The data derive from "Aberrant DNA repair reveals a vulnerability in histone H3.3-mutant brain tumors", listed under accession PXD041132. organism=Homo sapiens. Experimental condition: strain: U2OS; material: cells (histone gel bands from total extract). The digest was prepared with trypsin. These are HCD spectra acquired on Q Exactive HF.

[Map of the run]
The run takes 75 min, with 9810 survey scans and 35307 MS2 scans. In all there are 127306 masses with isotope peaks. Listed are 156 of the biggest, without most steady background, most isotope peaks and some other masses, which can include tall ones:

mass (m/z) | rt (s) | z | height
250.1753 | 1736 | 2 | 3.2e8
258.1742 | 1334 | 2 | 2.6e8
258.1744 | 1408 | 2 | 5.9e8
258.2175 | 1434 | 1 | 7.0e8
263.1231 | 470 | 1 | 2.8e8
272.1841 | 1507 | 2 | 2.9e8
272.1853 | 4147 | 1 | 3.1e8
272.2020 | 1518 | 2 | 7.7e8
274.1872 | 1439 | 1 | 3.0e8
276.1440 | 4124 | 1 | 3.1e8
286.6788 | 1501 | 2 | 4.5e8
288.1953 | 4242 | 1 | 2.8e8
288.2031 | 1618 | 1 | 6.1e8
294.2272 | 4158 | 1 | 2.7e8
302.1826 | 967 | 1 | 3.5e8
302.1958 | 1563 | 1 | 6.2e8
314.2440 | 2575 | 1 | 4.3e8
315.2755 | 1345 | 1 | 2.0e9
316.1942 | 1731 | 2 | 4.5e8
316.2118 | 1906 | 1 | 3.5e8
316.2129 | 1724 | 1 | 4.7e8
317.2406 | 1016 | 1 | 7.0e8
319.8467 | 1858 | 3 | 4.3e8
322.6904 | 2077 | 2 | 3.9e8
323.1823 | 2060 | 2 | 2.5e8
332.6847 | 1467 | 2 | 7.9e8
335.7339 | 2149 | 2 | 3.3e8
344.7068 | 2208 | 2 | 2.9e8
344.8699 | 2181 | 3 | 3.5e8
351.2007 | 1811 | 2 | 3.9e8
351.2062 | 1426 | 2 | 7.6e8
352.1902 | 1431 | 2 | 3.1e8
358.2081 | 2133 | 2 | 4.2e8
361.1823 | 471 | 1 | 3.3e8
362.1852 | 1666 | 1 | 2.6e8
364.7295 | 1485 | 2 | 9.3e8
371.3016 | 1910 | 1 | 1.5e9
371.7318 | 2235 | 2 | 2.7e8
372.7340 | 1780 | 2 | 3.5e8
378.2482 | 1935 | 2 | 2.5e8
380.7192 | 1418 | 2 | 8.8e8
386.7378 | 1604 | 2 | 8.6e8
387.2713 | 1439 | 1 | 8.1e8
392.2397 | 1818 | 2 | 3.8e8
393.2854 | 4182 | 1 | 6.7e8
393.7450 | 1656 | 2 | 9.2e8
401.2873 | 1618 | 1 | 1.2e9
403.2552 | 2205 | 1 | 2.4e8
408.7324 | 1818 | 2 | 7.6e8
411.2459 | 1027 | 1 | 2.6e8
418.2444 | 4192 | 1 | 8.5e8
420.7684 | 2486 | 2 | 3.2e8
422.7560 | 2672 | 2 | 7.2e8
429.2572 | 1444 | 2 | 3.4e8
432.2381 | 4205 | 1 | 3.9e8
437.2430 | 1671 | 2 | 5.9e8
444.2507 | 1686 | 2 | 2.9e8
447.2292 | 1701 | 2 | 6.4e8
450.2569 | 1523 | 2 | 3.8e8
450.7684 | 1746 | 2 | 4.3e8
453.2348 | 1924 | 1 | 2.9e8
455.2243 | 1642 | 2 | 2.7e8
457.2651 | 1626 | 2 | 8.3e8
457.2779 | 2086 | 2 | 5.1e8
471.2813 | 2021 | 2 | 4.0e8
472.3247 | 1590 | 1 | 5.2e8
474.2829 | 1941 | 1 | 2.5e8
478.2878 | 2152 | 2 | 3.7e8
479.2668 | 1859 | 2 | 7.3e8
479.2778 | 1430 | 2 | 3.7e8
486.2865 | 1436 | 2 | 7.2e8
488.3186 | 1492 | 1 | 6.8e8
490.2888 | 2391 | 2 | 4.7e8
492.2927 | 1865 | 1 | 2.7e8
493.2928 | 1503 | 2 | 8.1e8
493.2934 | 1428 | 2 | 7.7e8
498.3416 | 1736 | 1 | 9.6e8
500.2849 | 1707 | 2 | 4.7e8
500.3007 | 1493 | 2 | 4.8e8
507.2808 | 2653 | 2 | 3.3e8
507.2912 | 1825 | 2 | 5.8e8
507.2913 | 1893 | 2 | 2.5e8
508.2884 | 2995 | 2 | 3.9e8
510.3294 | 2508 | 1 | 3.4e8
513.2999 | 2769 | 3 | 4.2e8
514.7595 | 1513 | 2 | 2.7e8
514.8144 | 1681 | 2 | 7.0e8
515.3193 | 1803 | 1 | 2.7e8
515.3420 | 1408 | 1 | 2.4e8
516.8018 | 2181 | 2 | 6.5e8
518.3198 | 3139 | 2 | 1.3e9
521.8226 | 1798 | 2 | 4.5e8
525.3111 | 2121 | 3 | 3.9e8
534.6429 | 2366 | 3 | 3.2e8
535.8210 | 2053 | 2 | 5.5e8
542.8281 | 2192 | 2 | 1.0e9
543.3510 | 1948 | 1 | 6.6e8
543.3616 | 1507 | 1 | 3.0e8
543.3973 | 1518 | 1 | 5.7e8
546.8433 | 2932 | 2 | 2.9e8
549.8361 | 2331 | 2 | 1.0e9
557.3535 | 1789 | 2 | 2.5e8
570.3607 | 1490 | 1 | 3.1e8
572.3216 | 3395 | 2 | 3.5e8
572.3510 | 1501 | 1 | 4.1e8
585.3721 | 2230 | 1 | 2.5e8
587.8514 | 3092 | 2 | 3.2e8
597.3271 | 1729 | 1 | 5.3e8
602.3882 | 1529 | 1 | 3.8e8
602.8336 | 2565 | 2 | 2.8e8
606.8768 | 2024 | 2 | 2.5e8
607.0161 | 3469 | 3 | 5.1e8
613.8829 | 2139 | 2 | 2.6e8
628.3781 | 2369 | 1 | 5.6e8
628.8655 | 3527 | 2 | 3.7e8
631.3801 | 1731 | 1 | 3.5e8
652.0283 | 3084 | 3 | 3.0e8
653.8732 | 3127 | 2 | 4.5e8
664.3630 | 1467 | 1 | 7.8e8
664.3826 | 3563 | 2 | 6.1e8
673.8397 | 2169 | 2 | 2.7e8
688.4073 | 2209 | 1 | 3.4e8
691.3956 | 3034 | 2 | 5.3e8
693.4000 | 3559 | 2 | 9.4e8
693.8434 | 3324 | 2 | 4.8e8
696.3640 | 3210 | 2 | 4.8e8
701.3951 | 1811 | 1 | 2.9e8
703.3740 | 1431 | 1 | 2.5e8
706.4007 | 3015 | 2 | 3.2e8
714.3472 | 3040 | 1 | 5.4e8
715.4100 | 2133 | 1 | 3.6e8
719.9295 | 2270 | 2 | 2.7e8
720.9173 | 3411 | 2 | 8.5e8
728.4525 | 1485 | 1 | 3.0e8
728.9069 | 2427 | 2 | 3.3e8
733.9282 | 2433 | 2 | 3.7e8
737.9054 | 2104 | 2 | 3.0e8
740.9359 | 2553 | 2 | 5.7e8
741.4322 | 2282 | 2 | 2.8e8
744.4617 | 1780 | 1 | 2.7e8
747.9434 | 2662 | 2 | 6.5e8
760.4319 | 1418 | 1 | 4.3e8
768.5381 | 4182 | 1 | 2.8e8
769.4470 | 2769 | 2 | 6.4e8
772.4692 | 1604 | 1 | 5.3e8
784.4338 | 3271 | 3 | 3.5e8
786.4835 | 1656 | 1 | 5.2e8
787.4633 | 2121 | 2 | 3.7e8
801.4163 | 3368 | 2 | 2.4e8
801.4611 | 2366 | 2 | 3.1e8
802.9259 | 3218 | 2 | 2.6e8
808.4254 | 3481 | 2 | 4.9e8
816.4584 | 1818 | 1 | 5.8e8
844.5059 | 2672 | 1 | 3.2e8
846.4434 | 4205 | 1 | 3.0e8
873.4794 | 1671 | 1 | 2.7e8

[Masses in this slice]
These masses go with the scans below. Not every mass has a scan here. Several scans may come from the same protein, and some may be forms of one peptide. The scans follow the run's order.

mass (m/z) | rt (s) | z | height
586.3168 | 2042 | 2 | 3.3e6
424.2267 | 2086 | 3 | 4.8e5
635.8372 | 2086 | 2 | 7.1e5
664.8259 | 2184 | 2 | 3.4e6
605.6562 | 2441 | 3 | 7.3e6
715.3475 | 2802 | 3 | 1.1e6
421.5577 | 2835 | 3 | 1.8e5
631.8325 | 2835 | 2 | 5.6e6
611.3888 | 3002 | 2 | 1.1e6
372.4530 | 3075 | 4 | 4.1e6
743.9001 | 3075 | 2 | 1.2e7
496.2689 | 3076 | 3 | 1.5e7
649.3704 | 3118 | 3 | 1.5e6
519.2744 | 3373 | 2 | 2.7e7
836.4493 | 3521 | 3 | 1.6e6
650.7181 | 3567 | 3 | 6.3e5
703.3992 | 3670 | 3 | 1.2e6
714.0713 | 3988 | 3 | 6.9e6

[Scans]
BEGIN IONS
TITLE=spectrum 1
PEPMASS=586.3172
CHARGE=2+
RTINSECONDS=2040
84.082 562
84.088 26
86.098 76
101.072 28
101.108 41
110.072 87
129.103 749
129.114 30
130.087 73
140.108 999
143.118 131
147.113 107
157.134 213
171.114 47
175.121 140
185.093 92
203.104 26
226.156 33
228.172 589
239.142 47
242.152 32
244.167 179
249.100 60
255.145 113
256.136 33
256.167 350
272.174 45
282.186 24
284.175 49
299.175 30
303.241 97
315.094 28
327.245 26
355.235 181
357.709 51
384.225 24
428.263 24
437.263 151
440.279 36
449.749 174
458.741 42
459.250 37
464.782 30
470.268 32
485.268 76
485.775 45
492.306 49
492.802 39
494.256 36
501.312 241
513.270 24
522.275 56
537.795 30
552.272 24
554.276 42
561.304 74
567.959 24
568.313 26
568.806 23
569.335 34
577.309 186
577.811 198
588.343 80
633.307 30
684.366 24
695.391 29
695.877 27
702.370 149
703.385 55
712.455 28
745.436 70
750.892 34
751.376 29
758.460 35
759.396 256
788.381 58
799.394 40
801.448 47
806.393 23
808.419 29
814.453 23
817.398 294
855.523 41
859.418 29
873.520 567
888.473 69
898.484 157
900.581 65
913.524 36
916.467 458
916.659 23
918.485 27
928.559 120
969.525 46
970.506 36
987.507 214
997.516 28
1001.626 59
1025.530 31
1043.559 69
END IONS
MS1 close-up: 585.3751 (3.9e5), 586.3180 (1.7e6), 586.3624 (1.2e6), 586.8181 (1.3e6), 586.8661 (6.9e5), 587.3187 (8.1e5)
Annotated peaks: 147.113 = y1 +K | 284.175 = y2 +H | 440.279 = y3 +R | 702.370 = y5 +DF | 817.398 = y6 +D | 916.467 = y7 +V | 458.741 = y7²⁺ | 987.507 = y8 +A | 494.256 = y8²⁺ | 256.167 = b2 +K(+56.03)A | 355.235 = b3 +V | 470.268 = b4 +D | 888.473 = b7 +DFR | 1025.530 = b8 +H | 513.270 = b8²⁺ | 129.103 = y1-H2O | 130.087 = y1-NH3 | 569.335 = y4-H2O | 684.366 = y5-H2O | 799.394 = y6-H2O | 239.142 = b2-NH3 | 157.134 = a1 | 228.172 = a2 | 327.245 = a3 | 577.309 = parent-H2O²⁺ | 577.811 = parent-NH3²⁺ | 84.082 = K-NH3 immonium | 101.108 = K immonium | 110.072 = H immonium | 129.114 = R immonium
First choice: K(+56.03)AVDDFRHK
Reliability: high
From: V-type proton ATPase subunit C 1 (ATP6V1C1, P21283)

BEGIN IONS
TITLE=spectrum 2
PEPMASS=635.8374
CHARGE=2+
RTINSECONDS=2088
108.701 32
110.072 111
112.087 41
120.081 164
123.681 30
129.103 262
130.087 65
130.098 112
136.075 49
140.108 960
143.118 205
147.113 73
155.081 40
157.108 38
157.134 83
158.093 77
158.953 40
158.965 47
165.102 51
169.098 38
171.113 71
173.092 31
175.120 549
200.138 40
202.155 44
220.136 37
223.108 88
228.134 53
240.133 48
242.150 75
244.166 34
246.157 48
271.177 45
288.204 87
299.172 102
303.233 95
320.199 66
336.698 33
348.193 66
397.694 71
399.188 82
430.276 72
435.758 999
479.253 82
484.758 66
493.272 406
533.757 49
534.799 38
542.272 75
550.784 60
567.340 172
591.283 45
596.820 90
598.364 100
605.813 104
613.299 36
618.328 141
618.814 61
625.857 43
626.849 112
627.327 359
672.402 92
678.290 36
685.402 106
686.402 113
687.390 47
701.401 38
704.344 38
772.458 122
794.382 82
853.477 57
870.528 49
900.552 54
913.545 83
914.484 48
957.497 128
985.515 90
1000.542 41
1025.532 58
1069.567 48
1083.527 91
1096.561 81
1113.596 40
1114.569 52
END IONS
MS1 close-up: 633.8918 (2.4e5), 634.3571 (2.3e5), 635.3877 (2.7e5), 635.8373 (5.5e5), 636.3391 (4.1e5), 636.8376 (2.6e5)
Annotated peaks: 175.120 = y1 +R | 246.157 = y2 +A | 430.276 = y3 +K(+56.03) | 567.340 = y4 +H | 435.758 = y6²⁺ +FR | 493.272 = y7²⁺ +D | 550.784 = y8²⁺ +D | 171.113 = b2 +AV | 704.344 = b6 | 1025.532 = b8 +HK(+56.03) | 1096.561 = b9 +A | 157.108 = y1-H2O | 158.093 = y1-NH3 | 853.477 = y6-NH3 | 484.758 = y7-NH3²⁺ | 1083.527 = y8-NH3 | 542.272 = y8-NH3²⁺ | 143.118 = a2 | 627.327 = parent-NH3²⁺ | 110.072 = H immonium | 112.087 = R-NH3 immonium | 120.081 = F immonium
First choice: AVDDFRHK(+56.03)AR
Reliability: high
From: V-type proton ATPase subunit C 1 (ATP6V1C1, P21283)

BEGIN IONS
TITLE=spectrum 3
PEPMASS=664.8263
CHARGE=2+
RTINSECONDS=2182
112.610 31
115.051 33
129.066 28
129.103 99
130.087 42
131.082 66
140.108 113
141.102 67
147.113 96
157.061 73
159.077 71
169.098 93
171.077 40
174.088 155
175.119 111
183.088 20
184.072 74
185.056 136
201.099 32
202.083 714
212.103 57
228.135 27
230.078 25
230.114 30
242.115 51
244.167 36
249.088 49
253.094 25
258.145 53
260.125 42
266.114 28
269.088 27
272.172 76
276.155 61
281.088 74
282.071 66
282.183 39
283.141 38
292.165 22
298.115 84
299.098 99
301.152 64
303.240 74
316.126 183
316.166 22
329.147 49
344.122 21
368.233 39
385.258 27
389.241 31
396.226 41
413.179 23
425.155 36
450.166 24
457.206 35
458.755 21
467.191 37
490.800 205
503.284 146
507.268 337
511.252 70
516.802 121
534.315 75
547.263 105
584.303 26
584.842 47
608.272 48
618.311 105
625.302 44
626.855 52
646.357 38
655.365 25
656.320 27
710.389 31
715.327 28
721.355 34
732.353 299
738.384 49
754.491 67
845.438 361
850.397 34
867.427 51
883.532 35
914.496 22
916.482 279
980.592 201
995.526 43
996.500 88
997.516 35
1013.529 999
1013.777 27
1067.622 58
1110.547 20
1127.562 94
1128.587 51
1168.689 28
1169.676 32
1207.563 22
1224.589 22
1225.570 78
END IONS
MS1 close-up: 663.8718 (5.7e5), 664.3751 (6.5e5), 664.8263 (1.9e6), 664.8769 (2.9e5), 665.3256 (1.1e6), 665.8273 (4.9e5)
Annotated peaks: 147.113 = y1 +K | 276.155 = y2 +E | 389.241 = y3 +L | 503.284 = y4 +N | 618.311 = y5 +D | 732.353 = y6 +N | 845.438 = y7 +L | 916.482 = y8 +A | 1013.529 = y9 +P | 507.268 = y9²⁺ | 202.083 = b2 +NS | 316.126 = b3 +N | 413.179 = b4 +P | 129.103 = y1-H2O | 130.087 = y1-NH3 | 258.145 = y2-H2O | 715.327 = y6-NH3 | 995.526 = y9-H2O | 996.500 = y9-NH3 | 1110.547 = y10-NH3 | 184.072 = b2-H2O | 185.056 = b2-NH3 | 298.115 = b3-H2O | 299.098 = b3-NH3 | 467.191 = b5-NH3 | 174.088 = a2 | 656.320 = parent-NH3²⁺ | 141.102 = internal PA-CO | 169.098 = internal PA | 212.103 = internal NP | 228.135 = internal LN | 230.078 = internal ND | 282.183 = internal PAL | 283.141 = internal NPA | 344.122 = internal NDN | 396.226 = internal NPAL | 457.206 = internal LNDN | 511.252 = internal PALND
First choice: NSNPALNDNLEK
Reliability: very high
From: Chloride intracellular channel protein 1 (CLIC1, O00299)

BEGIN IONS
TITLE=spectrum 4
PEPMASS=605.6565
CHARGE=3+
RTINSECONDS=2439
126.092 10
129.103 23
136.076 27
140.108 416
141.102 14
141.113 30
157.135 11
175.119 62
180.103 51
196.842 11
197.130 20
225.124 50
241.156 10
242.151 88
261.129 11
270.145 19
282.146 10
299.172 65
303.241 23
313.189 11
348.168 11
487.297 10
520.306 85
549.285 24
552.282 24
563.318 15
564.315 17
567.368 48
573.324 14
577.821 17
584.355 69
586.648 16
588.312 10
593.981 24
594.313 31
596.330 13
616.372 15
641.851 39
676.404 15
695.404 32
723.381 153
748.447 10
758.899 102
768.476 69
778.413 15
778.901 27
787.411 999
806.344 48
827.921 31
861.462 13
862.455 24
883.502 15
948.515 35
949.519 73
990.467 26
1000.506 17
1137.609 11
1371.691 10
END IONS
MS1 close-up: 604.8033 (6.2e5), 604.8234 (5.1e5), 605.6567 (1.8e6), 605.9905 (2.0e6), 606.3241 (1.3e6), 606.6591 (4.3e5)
Annotated peaks: 175.119 = y1 +R | 487.297 = y4 +AQI | 584.355 = y5 +P | 768.476 = y6 +K(+56.03) | 883.502 = y7 +D | 520.306 = y8²⁺ +R | 577.821 = y9²⁺ +D | 641.851 = y10²⁺ +Q | 723.381 = y11²⁺ +Y | 758.899 = y12²⁺ +A | 787.411 = y13²⁺ +G | 586.648 = y14³⁺ +K(+56.03) | 242.151 = b2 +GK(+56.03) | 299.172 = b3 +G | 1137.609 = y9-NH3 | 778.413 = y13-H2O²⁺ | 778.901 = y13-NH3²⁺ | 225.124 = b2-NH3 | 282.146 = b3-NH3 | 313.189 = internal K(+56.03)GA | 136.076 = Y immonium
First choice: GK(+56.03)GAYQDRDK(+56.03)PAQIR
Reliability: high
From: T-complex protein 1 subunit delta (CCT4, P50991)

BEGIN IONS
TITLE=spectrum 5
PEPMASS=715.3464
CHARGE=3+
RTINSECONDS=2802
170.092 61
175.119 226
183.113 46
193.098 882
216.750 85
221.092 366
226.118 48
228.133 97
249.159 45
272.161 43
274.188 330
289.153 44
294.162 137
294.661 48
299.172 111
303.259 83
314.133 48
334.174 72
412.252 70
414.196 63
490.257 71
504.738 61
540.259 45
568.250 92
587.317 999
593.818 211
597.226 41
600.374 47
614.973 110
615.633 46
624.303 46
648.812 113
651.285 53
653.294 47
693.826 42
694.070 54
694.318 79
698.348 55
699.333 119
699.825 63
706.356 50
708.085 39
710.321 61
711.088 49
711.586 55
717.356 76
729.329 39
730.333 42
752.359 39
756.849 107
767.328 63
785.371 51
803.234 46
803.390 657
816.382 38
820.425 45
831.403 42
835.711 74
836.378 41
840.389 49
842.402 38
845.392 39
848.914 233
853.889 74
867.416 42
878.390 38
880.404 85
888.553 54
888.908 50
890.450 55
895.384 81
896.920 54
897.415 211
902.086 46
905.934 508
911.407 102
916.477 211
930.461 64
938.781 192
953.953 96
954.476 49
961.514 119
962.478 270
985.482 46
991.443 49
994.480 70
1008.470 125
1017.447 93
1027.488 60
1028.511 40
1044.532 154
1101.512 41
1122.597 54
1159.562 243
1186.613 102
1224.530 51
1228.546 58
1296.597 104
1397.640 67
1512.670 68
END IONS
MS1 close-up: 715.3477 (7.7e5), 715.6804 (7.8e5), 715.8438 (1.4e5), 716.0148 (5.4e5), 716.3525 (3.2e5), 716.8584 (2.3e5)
Annotated peaks: 175.119 = y1 +R | 274.188 = y2 +V | 490.257 = y4 +SE | 587.317 = y5 +P | 294.162 = y5²⁺ | 803.390 = y7 +SE | 916.477 = y8 +L | 1044.532 = y9 +Q | 1159.562 = y10 +D | 1296.597 = y11 +H | 648.812 = y11²⁺ | 1397.640 = y12 +T | 699.333 = y12²⁺ | 1512.670 = y13 +D | 756.849 = y13²⁺ | 848.914 = y14²⁺ +K(+56.03) | 905.934 = y15²⁺ +N | 962.478 = y16²⁺ +L | 221.092 = b2 +GY | 334.174 = b3 +L | 985.482 = b8 | 1228.546 = b10 +DQ | 698.348 = y6-H2O | 785.371 = y7-H2O | 1027.488 = y9-NH3 | 840.389 = y14-NH3²⁺ | 896.920 = y15-H2O²⁺ | 897.415 = y15-NH3²⁺ | 953.953 = y16-NH3²⁺ | 730.333 = b6-NH3 | 831.403 = b7-NH3 | 193.098 = a2 | 228.133 = internal LN | 299.172 = internal NK(+56.03) | 314.133 = internal SEP | 414.196 = internal NK(+56.03)D
First choice: GYLNK(+56.03)DTHDQLSEPSEVR
Reliability: high
From: Plectin (PLEC, Q15149)

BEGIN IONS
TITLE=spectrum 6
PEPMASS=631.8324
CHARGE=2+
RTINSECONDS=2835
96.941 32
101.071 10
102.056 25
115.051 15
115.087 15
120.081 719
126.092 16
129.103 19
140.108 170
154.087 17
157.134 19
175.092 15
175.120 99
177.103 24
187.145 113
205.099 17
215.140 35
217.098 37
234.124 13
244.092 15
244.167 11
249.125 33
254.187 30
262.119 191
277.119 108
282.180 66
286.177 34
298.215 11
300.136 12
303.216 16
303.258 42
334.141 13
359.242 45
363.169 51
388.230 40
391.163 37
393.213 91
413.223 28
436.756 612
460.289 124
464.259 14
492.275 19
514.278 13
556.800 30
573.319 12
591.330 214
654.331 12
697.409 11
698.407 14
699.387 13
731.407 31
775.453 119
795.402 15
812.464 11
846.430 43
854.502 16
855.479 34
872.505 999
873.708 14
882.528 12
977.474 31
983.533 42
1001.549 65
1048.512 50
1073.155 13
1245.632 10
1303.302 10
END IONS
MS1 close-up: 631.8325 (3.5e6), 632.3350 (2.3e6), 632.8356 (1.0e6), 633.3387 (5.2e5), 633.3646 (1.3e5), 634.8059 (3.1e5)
Annotated peaks: 175.120 = y1 +R | 359.242 = y2 +K(+56.03) | 460.289 = y3 +T | 591.330 = y4 +M | 775.453 = y5 +K(+56.03) | 388.230 = y5²⁺ | 872.505 = y6 +P | 436.756 = y6²⁺ | 1001.549 = y7 +E | 115.051 = b2 +GG | 262.119 = b3 +F | 391.163 = b4 +E | 573.319 = y4-H2O | 854.502 = y6-H2O | 855.479 = y6-NH3 | 983.533 = y7-H2O | 492.275 = y7-H2O²⁺ | 654.331 = b6-H2O | 234.124 = a3 | 363.169 = a4 | 177.103 = internal GF-CO | 205.099 = internal GF | 249.125 = internal FE-CO | 254.187 = internal PK(+56.03)-CO | 277.119 = internal FE | 282.180 = internal PK(+56.03) | 286.177 = internal TK(+56.03) | 334.141 = internal GFE | 413.223 = internal PK(+56.03)M | 102.056 = E immonium | 120.081 = F immonium
First choice: GGFEPK(+56.03)MTK(+56.03)R
Reliability: high
From: Mitochondrial import inner membrane translocase subunit TIM14 (DNAJC19, Q96DA6)

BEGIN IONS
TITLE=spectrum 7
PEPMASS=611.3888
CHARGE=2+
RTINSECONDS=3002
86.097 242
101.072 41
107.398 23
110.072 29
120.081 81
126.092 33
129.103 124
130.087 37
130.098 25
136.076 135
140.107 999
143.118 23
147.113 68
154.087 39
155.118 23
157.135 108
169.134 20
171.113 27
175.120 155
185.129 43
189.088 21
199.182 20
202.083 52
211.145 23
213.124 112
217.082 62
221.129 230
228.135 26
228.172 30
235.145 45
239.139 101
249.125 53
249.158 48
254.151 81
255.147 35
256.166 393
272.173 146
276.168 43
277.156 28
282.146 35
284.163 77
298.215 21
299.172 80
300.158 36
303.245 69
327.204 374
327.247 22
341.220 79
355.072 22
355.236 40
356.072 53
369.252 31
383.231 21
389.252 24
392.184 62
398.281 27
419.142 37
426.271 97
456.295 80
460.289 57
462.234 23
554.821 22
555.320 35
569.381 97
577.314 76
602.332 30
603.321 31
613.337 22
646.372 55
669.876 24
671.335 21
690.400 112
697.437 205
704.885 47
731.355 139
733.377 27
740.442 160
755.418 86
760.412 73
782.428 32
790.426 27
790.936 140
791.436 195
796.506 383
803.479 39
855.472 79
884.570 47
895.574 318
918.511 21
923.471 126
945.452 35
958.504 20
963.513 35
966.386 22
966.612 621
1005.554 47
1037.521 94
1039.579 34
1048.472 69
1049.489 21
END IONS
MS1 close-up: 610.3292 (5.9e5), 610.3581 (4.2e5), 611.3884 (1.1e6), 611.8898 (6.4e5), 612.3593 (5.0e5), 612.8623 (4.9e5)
Annotated peaks: 175.120 = y1 +R | 272.173 = y2 +P | 456.295 = y3 +K(+56.03) | 569.381 = y4 +L | 697.437 = y5 +Q | 796.506 = y6 +V | 895.574 = y7 +V | 966.612 = y8 +A | 256.166 = b2 +AK(+56.03) | 327.204 = b3 +A | 426.271 = b4 +V | 255.147 = y2-NH3 | 239.139 = b2-NH3 | 228.172 = a2 | 398.281 = a4 | 341.220 = internal VQL | 355.236 = internal K(+56.03)AV | 86.097 = L/I immonium | 101.072 = Q immonium
First choice: AK(+56.03)AVVQLK(+56.03)PR
Reliability: high
From: Plectin (PLEC, Q15149)

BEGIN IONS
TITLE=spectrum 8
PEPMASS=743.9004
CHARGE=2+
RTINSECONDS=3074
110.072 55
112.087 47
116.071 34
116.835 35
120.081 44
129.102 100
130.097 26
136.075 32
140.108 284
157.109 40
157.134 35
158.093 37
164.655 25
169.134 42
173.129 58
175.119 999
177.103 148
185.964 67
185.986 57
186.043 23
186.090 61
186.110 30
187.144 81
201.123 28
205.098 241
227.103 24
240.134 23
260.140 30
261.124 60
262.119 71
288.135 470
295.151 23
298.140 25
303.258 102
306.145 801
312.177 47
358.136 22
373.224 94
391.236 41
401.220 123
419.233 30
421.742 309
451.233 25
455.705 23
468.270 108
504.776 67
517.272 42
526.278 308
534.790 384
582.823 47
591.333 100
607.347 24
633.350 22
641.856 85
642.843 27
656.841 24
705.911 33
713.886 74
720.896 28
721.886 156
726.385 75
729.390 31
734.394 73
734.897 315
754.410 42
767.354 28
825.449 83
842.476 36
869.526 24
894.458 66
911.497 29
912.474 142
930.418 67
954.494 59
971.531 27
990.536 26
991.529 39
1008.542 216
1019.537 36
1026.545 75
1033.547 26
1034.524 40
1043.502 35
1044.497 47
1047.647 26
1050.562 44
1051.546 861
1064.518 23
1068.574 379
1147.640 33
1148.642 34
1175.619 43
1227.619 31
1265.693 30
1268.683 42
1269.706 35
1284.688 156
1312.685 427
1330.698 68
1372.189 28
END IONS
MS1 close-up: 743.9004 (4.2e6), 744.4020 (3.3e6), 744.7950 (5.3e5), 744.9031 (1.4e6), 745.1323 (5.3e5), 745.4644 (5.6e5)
Annotated peaks: 175.119 = y1 +R | 312.177 = y2 +H | 468.270 = y4 +GV | 842.476 = y7 +AFR | 421.742 = y7²⁺ | 1068.574 = y9 +PE | 534.790 = y9²⁺ | 591.333 = y10²⁺ +I | 641.856 = y11²⁺ +T | 205.098 = b2 +GF | 306.145 = b3 +T | 419.233 = b4 +I | 1019.537 = b9 | 1175.619 = b11 +GV | 1312.685 = b12 +H | 656.841 = b12²⁺ | 157.109 = y1-H2O | 158.093 = y1-NH3 | 295.151 = y2-NH3 | 607.347 = y5-NH3 | 754.410 = y6-NH3 | 825.449 = y7-NH3 | 954.494 = y8-NH3 | 1050.562 = y9-H2O | 1051.546 = y9-NH3 | 526.278 = y9-NH3²⁺ | 582.823 = y10-NH3²⁺ | 288.135 = b3-H2O | 401.220 = b4-H2O | 177.103 = a2 | 391.236 = a4 | 1284.688 = a12 | 734.897 = parent-H2O²⁺ | 227.103 = internal PE | 298.140 = internal PEA | 110.072 = H immonium | 112.087 = R-NH3 immonium | 120.081 = F immonium
First choice: GFTIPEAFRGVHR
Reliability: very high
From: Chloride intracellular channel protein 1 (CLIC1, O00299)

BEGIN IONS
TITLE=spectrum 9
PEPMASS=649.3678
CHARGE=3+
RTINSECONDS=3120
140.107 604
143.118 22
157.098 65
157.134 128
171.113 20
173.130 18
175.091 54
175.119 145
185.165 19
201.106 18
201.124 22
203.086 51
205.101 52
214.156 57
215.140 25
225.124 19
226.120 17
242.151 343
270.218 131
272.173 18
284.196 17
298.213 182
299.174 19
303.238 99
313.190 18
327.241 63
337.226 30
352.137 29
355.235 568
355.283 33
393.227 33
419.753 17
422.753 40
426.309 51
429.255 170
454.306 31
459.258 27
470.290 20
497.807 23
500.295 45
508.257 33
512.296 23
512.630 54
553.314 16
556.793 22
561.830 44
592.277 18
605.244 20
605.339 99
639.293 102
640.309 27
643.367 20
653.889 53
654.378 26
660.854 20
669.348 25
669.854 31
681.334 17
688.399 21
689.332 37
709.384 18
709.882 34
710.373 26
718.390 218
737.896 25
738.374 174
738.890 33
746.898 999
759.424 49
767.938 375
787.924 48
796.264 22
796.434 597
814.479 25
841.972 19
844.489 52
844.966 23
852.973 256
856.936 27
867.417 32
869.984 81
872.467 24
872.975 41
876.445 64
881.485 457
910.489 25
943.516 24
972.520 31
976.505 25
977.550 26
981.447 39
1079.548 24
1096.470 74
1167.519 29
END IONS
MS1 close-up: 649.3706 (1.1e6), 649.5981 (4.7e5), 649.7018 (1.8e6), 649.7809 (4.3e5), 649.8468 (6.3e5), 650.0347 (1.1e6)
Annotated peaks: 175.119 = y1 +R | 688.399 = y6 | 422.753 = y7²⁺ +R | 605.339 = y10²⁺ +LHD | 669.854 = y11²⁺ +E | 718.390 = y12²⁺ +P | 746.898 = y13²⁺ +G | 796.434 = y14²⁺ +V | 852.973 = y15²⁺ +L | 881.485 = y16²⁺ +G | 242.151 = b2 +K(+56.03)G | 355.235 = b3 +L | 454.306 = b4 +V | 660.854 = y11-H2O²⁺ | 709.384 = y12-H2O²⁺ | 737.896 = y13-H2O²⁺ | 787.924 = y14-NH3²⁺ | 872.975 = y16-NH3²⁺ | 225.124 = b2-NH3 | 337.226 = b3-H2O | 157.134 = a1 | 214.156 = a2 | 327.241 = a3 | 426.309 = a4 | 643.367 = parent-H2O³⁺ | 143.118 = internal GL-CO | 157.098 = internal VG | 171.113 = internal GL | 173.130 = internal LS-CO | 201.124 = internal LS | 592.277 = internal PELHD
First choice: K(+56.03)GLVGPELHDRLLSAER
Reliability: high
From: Plectin (PLEC, Q15149)

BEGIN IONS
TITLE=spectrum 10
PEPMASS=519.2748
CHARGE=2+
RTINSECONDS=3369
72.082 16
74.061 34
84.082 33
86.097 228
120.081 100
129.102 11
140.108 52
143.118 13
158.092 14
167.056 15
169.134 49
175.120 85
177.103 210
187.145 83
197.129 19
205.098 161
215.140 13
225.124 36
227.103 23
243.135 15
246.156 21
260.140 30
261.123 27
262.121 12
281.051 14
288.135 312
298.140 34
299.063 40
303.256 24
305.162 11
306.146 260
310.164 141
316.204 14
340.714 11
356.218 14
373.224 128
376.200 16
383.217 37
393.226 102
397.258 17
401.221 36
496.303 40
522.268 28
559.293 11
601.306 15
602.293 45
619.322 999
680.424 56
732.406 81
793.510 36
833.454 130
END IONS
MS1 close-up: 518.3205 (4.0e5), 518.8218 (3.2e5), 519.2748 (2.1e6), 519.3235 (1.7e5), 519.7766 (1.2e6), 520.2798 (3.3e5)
Relative to scan 8, this peptide measures about 449.25 Da lighter. Shared peaks include that scan's b2, b3 and y1. Moved by the same mass, divided by the ion's charge: scan 8's y7 to 393.226 (y3 here), y9 to 619.322 (y5 here), y9²⁺ to 310.164 (y5²⁺ here).
Annotated peaks: 175.120 = y1 +R | 393.226 = y3 +AF | 522.268 = y4 +E | 619.322 = y5 +P | 310.164 = y5²⁺ | 732.406 = y6 +I | 833.454 = y7 +T | 205.098 = b2 +GF | 306.146 = b3 +T | 158.092 = y1-NH3 | 305.162 = y2-NH3 | 376.200 = y3-NH3 | 601.306 = y5-H2O | 602.293 = y5-NH3 | 288.135 = b3-H2O | 401.221 = b4-H2O | 177.103 = a2 | 187.145 = internal TI-CO | 197.129 = internal TI-H2O | 215.140 = internal TI | 227.103 = internal PE | 298.140 = internal PEA | 74.061 = T immonium | 86.097 = L/I immonium | 120.081 = F immonium
First choice: GFTIPEAFR
Reliability: very high
From: Chloride intracellular channel protein 1 (CLIC1, O00299)

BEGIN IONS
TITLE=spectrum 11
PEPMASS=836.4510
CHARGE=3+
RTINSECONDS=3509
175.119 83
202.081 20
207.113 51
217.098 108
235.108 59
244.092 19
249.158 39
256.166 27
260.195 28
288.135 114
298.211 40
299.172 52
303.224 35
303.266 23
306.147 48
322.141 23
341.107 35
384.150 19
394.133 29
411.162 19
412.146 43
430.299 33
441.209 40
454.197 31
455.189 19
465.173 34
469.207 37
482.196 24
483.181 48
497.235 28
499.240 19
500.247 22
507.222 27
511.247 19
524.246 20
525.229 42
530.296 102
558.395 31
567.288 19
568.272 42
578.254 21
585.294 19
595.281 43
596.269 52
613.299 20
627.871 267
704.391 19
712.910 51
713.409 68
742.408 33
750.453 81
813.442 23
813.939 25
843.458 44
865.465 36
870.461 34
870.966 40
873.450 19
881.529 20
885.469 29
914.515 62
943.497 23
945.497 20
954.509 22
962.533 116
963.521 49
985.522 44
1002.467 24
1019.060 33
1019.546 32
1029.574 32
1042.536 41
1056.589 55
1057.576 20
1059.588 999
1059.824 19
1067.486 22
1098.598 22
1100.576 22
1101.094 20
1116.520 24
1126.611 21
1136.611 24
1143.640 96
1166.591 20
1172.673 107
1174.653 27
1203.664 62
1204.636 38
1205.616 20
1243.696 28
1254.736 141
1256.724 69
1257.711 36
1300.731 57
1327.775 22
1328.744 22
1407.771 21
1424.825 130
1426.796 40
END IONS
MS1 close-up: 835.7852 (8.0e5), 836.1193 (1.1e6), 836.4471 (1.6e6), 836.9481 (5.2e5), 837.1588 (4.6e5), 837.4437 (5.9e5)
Annotated peaks: 260.195 = y2 +LK | 430.299 = y4 +GL | 558.395 = y5 +K | 1029.574 = y9 | 1143.640 = y10 +N | 1256.724 = y11 +L | 1327.775 = y12 +A | 1424.825 = y13 +P | 712.910 = y13²⁺ | 813.442 = y15²⁺ +SN | 870.461 = y16²⁺ +N | 962.533 = y17²⁺ +K(+56.03) | 1019.060 = y18²⁺ +I | 235.108 = b2 +FS | 306.147 = b3 +A | 469.207 = b4 +Y | 1126.611 = y10-NH3 | 1407.771 = y13-NH3 | 704.391 = y13-NH3²⁺ | 217.098 = b2-H2O | 288.135 = b3-H2O | 207.113 = a2 | 441.209 = a4 | 299.172 = internal ALN | 322.141 = internal SAY | 500.247 = internal K(+56.03)NSN | 511.247 = internal PALND | 713.409 = y13²⁺ isotope | 813.939 = y15²⁺ isotope | 870.966 = y16²⁺ isotope
First choice: FSAYIK(+56.03)NSNPALNDNLEKGLLK picked at isotope +2
Reliability: moderate
Competing matches: FSAYIK(+56.03)NSN(+0.98)PALNDNLEKGLLK picked at isotope +1 (very low); FSAYIK(+56.03)N(+0.98)SNPALNDNLEKGLLK picked at isotope +1 (very low)
The extra dalton could be deamidation or an isotope peak.
From: Chloride intracellular channel protein 1 (CLIC1, O00299)

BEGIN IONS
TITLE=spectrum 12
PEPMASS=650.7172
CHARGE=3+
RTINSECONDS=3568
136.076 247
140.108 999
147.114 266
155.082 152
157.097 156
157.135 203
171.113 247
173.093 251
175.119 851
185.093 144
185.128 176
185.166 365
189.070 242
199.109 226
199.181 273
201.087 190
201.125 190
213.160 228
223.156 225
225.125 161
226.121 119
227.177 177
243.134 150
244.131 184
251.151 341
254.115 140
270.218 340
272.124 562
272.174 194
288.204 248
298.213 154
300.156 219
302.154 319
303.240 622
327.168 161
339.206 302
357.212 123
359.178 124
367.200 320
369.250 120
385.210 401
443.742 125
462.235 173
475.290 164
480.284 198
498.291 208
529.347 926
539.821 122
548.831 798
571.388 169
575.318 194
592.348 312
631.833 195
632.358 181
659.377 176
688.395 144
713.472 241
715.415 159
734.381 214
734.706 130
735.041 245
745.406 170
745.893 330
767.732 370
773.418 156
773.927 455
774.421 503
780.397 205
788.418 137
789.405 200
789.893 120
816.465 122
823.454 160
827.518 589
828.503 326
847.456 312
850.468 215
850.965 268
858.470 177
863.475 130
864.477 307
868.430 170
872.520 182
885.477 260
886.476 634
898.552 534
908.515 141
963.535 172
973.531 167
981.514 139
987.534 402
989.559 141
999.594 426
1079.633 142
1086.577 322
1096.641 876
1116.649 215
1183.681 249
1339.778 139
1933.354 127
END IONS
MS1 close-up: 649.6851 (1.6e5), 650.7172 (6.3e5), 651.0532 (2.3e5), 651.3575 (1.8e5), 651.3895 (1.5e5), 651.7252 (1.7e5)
Annotated peaks: 175.119 = y1 +R | 288.204 = y2 +I | 529.347 = y4 +GK(+56.03) | 713.472 = y5 +K(+56.03) | 827.518 = y6 +N | 898.552 = y7 +A | 999.594 = y8 +T | 1096.641 = y9 +P | 548.831 = y9²⁺ | 1183.681 = y10 +S | 592.348 = y10²⁺ | 1339.778 = y12 +GV | 201.087 = b2 +EA | 272.124 = b3 +A | 385.210 = b4 +L | 498.291 = b5 +I | 1079.633 = y9-NH3 | 539.821 = y9-H2O²⁺ | 254.115 = b3-H2O | 367.200 = b4-H2O | 480.284 = b5-H2O | 823.454 = b16-NH3²⁺ | 173.093 = a2 | 244.131 = a3 | 357.212 = a4 | 298.213 = internal ALI | 369.250 = internal AALI
First choice: EAALILGVSPTANK(+56.03)GK(+56.03)IR
Reliability: high
From: Mitochondrial import inner membrane translocase subunit TIM14 (DNAJC19, Q96DA6)

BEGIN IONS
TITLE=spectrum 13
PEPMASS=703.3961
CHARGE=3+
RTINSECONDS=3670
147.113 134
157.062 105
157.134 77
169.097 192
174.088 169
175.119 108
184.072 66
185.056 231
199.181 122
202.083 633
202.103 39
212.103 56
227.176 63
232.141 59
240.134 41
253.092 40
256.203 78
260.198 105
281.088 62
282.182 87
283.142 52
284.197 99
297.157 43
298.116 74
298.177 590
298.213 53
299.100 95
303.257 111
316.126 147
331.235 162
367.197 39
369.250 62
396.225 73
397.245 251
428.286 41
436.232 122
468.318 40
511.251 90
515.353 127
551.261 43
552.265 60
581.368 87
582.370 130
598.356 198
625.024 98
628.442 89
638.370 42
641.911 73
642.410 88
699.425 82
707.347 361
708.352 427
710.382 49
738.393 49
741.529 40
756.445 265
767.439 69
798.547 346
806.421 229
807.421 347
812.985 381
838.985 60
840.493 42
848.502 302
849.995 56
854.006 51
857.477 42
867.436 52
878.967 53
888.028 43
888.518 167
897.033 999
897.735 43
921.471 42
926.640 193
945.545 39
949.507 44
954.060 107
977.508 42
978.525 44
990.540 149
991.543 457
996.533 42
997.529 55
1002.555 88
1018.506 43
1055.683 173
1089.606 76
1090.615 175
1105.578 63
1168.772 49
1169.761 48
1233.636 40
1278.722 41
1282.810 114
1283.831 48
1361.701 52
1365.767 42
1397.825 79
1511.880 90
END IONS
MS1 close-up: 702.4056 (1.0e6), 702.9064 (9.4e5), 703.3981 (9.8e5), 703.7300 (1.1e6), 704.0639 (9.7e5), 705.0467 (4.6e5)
Against scan 3, the neutral mass is about 779.53 Da heavier. The peaks in common include scan 3's b2, b3 and y1. Shifted by that mass: that scan's y2 to 1055.683 (y9 here), y3 to 1168.772 (y10 here), y4 to 1282.810 (y11 here), y5 to 1397.825 (y12 here), y6 to 1511.880 (y13 here).
Annotated peaks: 147.113 = y1 +K | 260.198 = y2 +L | 331.235 = y3 +A | 515.353 = y4 +K(+56.03) | 628.442 = y5 +L | 741.529 = y6 +L | 798.547 = y7 +G | 926.640 = y8 +K | 1055.683 = y9 +E | 1168.772 = y10 +L | 1282.810 = y11 +N | 641.911 = y11²⁺ | 1397.825 = y12 +D | 699.425 = y12²⁺ | 1511.880 = y13 +N | 756.445 = y13²⁺ | 812.985 = y14²⁺ +L | 848.502 = y15²⁺ +A | 897.033 = y16²⁺ +P | 598.356 = y16³⁺ | 954.060 = y17²⁺ +N | 202.083 = b2 +NS | 316.126 = b3 +N | 888.028 = y16-H2O²⁺ | 888.518 = y16-NH3²⁺ | 945.545 = y17-NH3²⁺ | 184.072 = b2-H2O | 185.056 = b2-NH3 | 298.116 = b3-H2O | 299.100 = b3-NH3 | 174.088 = a2 | 169.097 = internal PA | 199.181 = internal LL-CO | 212.103 = internal NP | 227.176 = internal LL | 282.182 = internal PAL | 283.142 = internal NPA | 284.197 = internal GLL | 298.213 = internal LK(+56.03) | 369.250 = internal LK(+56.03)A | 396.225 = internal NPAL | 468.318 = internal GLLK(+56.03) | 511.251 = internal PALND | 642.410 = y11²⁺ isotope
First choice: NSNPALNDNLEKGLLK(+56.03)ALK
Reliability: high
From: Chloride intracellular channel protein 1 (CLIC1, O00299)

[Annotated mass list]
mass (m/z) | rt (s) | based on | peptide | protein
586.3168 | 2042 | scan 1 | K(+56.03)AVDDFRHK | ATP6V1C1
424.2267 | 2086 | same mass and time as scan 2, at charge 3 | AVDDFRHK(+56.03)AR | ATP6V1C1
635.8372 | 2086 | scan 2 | AVDDFRHK(+56.03)AR | ATP6V1C1
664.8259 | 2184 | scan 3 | NSNPALNDNLEK | CLIC1
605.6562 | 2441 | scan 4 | GK(+56.03)GAYQDRDK(+56.03)PAQIR | CCT4
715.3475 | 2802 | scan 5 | GYLNK(+56.03)DTHDQLSEPSEVR | PLEC
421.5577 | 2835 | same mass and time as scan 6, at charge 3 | GGFEPK(+56.03)MTK(+56.03)R | DNAJC19
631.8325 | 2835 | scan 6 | GGFEPK(+56.03)MTK(+56.03)R | DNAJC19
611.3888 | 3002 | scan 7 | AK(+56.03)AVVQLK(+56.03)PR | PLEC
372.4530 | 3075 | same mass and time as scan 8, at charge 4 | GFTIPEAFRGVHR | CLIC1
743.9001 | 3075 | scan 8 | GFTIPEAFRGVHR | CLIC1
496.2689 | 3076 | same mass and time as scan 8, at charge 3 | GFTIPEAFRGVHR | CLIC1
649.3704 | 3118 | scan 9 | K(+56.03)GLVGPELHDRLLSAER | PLEC
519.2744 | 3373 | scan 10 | GFTIPEAFR | CLIC1
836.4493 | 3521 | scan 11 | FSAYIK(+56.03)NSNPALNDNLEKGLLK picked at isotope +2 (uncertain) | CLIC1
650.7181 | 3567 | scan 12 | EAALILGVSPTANK(+56.03)GK(+56.03)IR | DNAJC19
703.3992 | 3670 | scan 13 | NSNPALNDNLEKGLLK(+56.03)ALK | CLIC1
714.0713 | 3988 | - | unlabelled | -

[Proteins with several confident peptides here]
- Scans 1 and 2: 2 peptides of V-type proton ATPase subunit C 1 (ATP6V1C1, P21283). These scans cover residues 232-242 of its 382 residues.
- Scans 3, 8, 10, 11 and 13: 5 peptides of Chloride intracellular channel protein 1 (CLIC1, O00299). These scans cover residues 114-138 and 196-208 of its 241 residues.
- Scans 5, 7 and 9: 3 peptides of Plectin (PLEC, Q15149). These scans cover residues 925-934, 3887-3903 and 3964-3981 of its 4684 residues.
- Scans 6 and 12: 2 peptides of Mitochondrial import inner membrane translocase subunit TIM14 (DNAJC19, Q96DA6). These scans cover residues 52-79 of its 116 residues.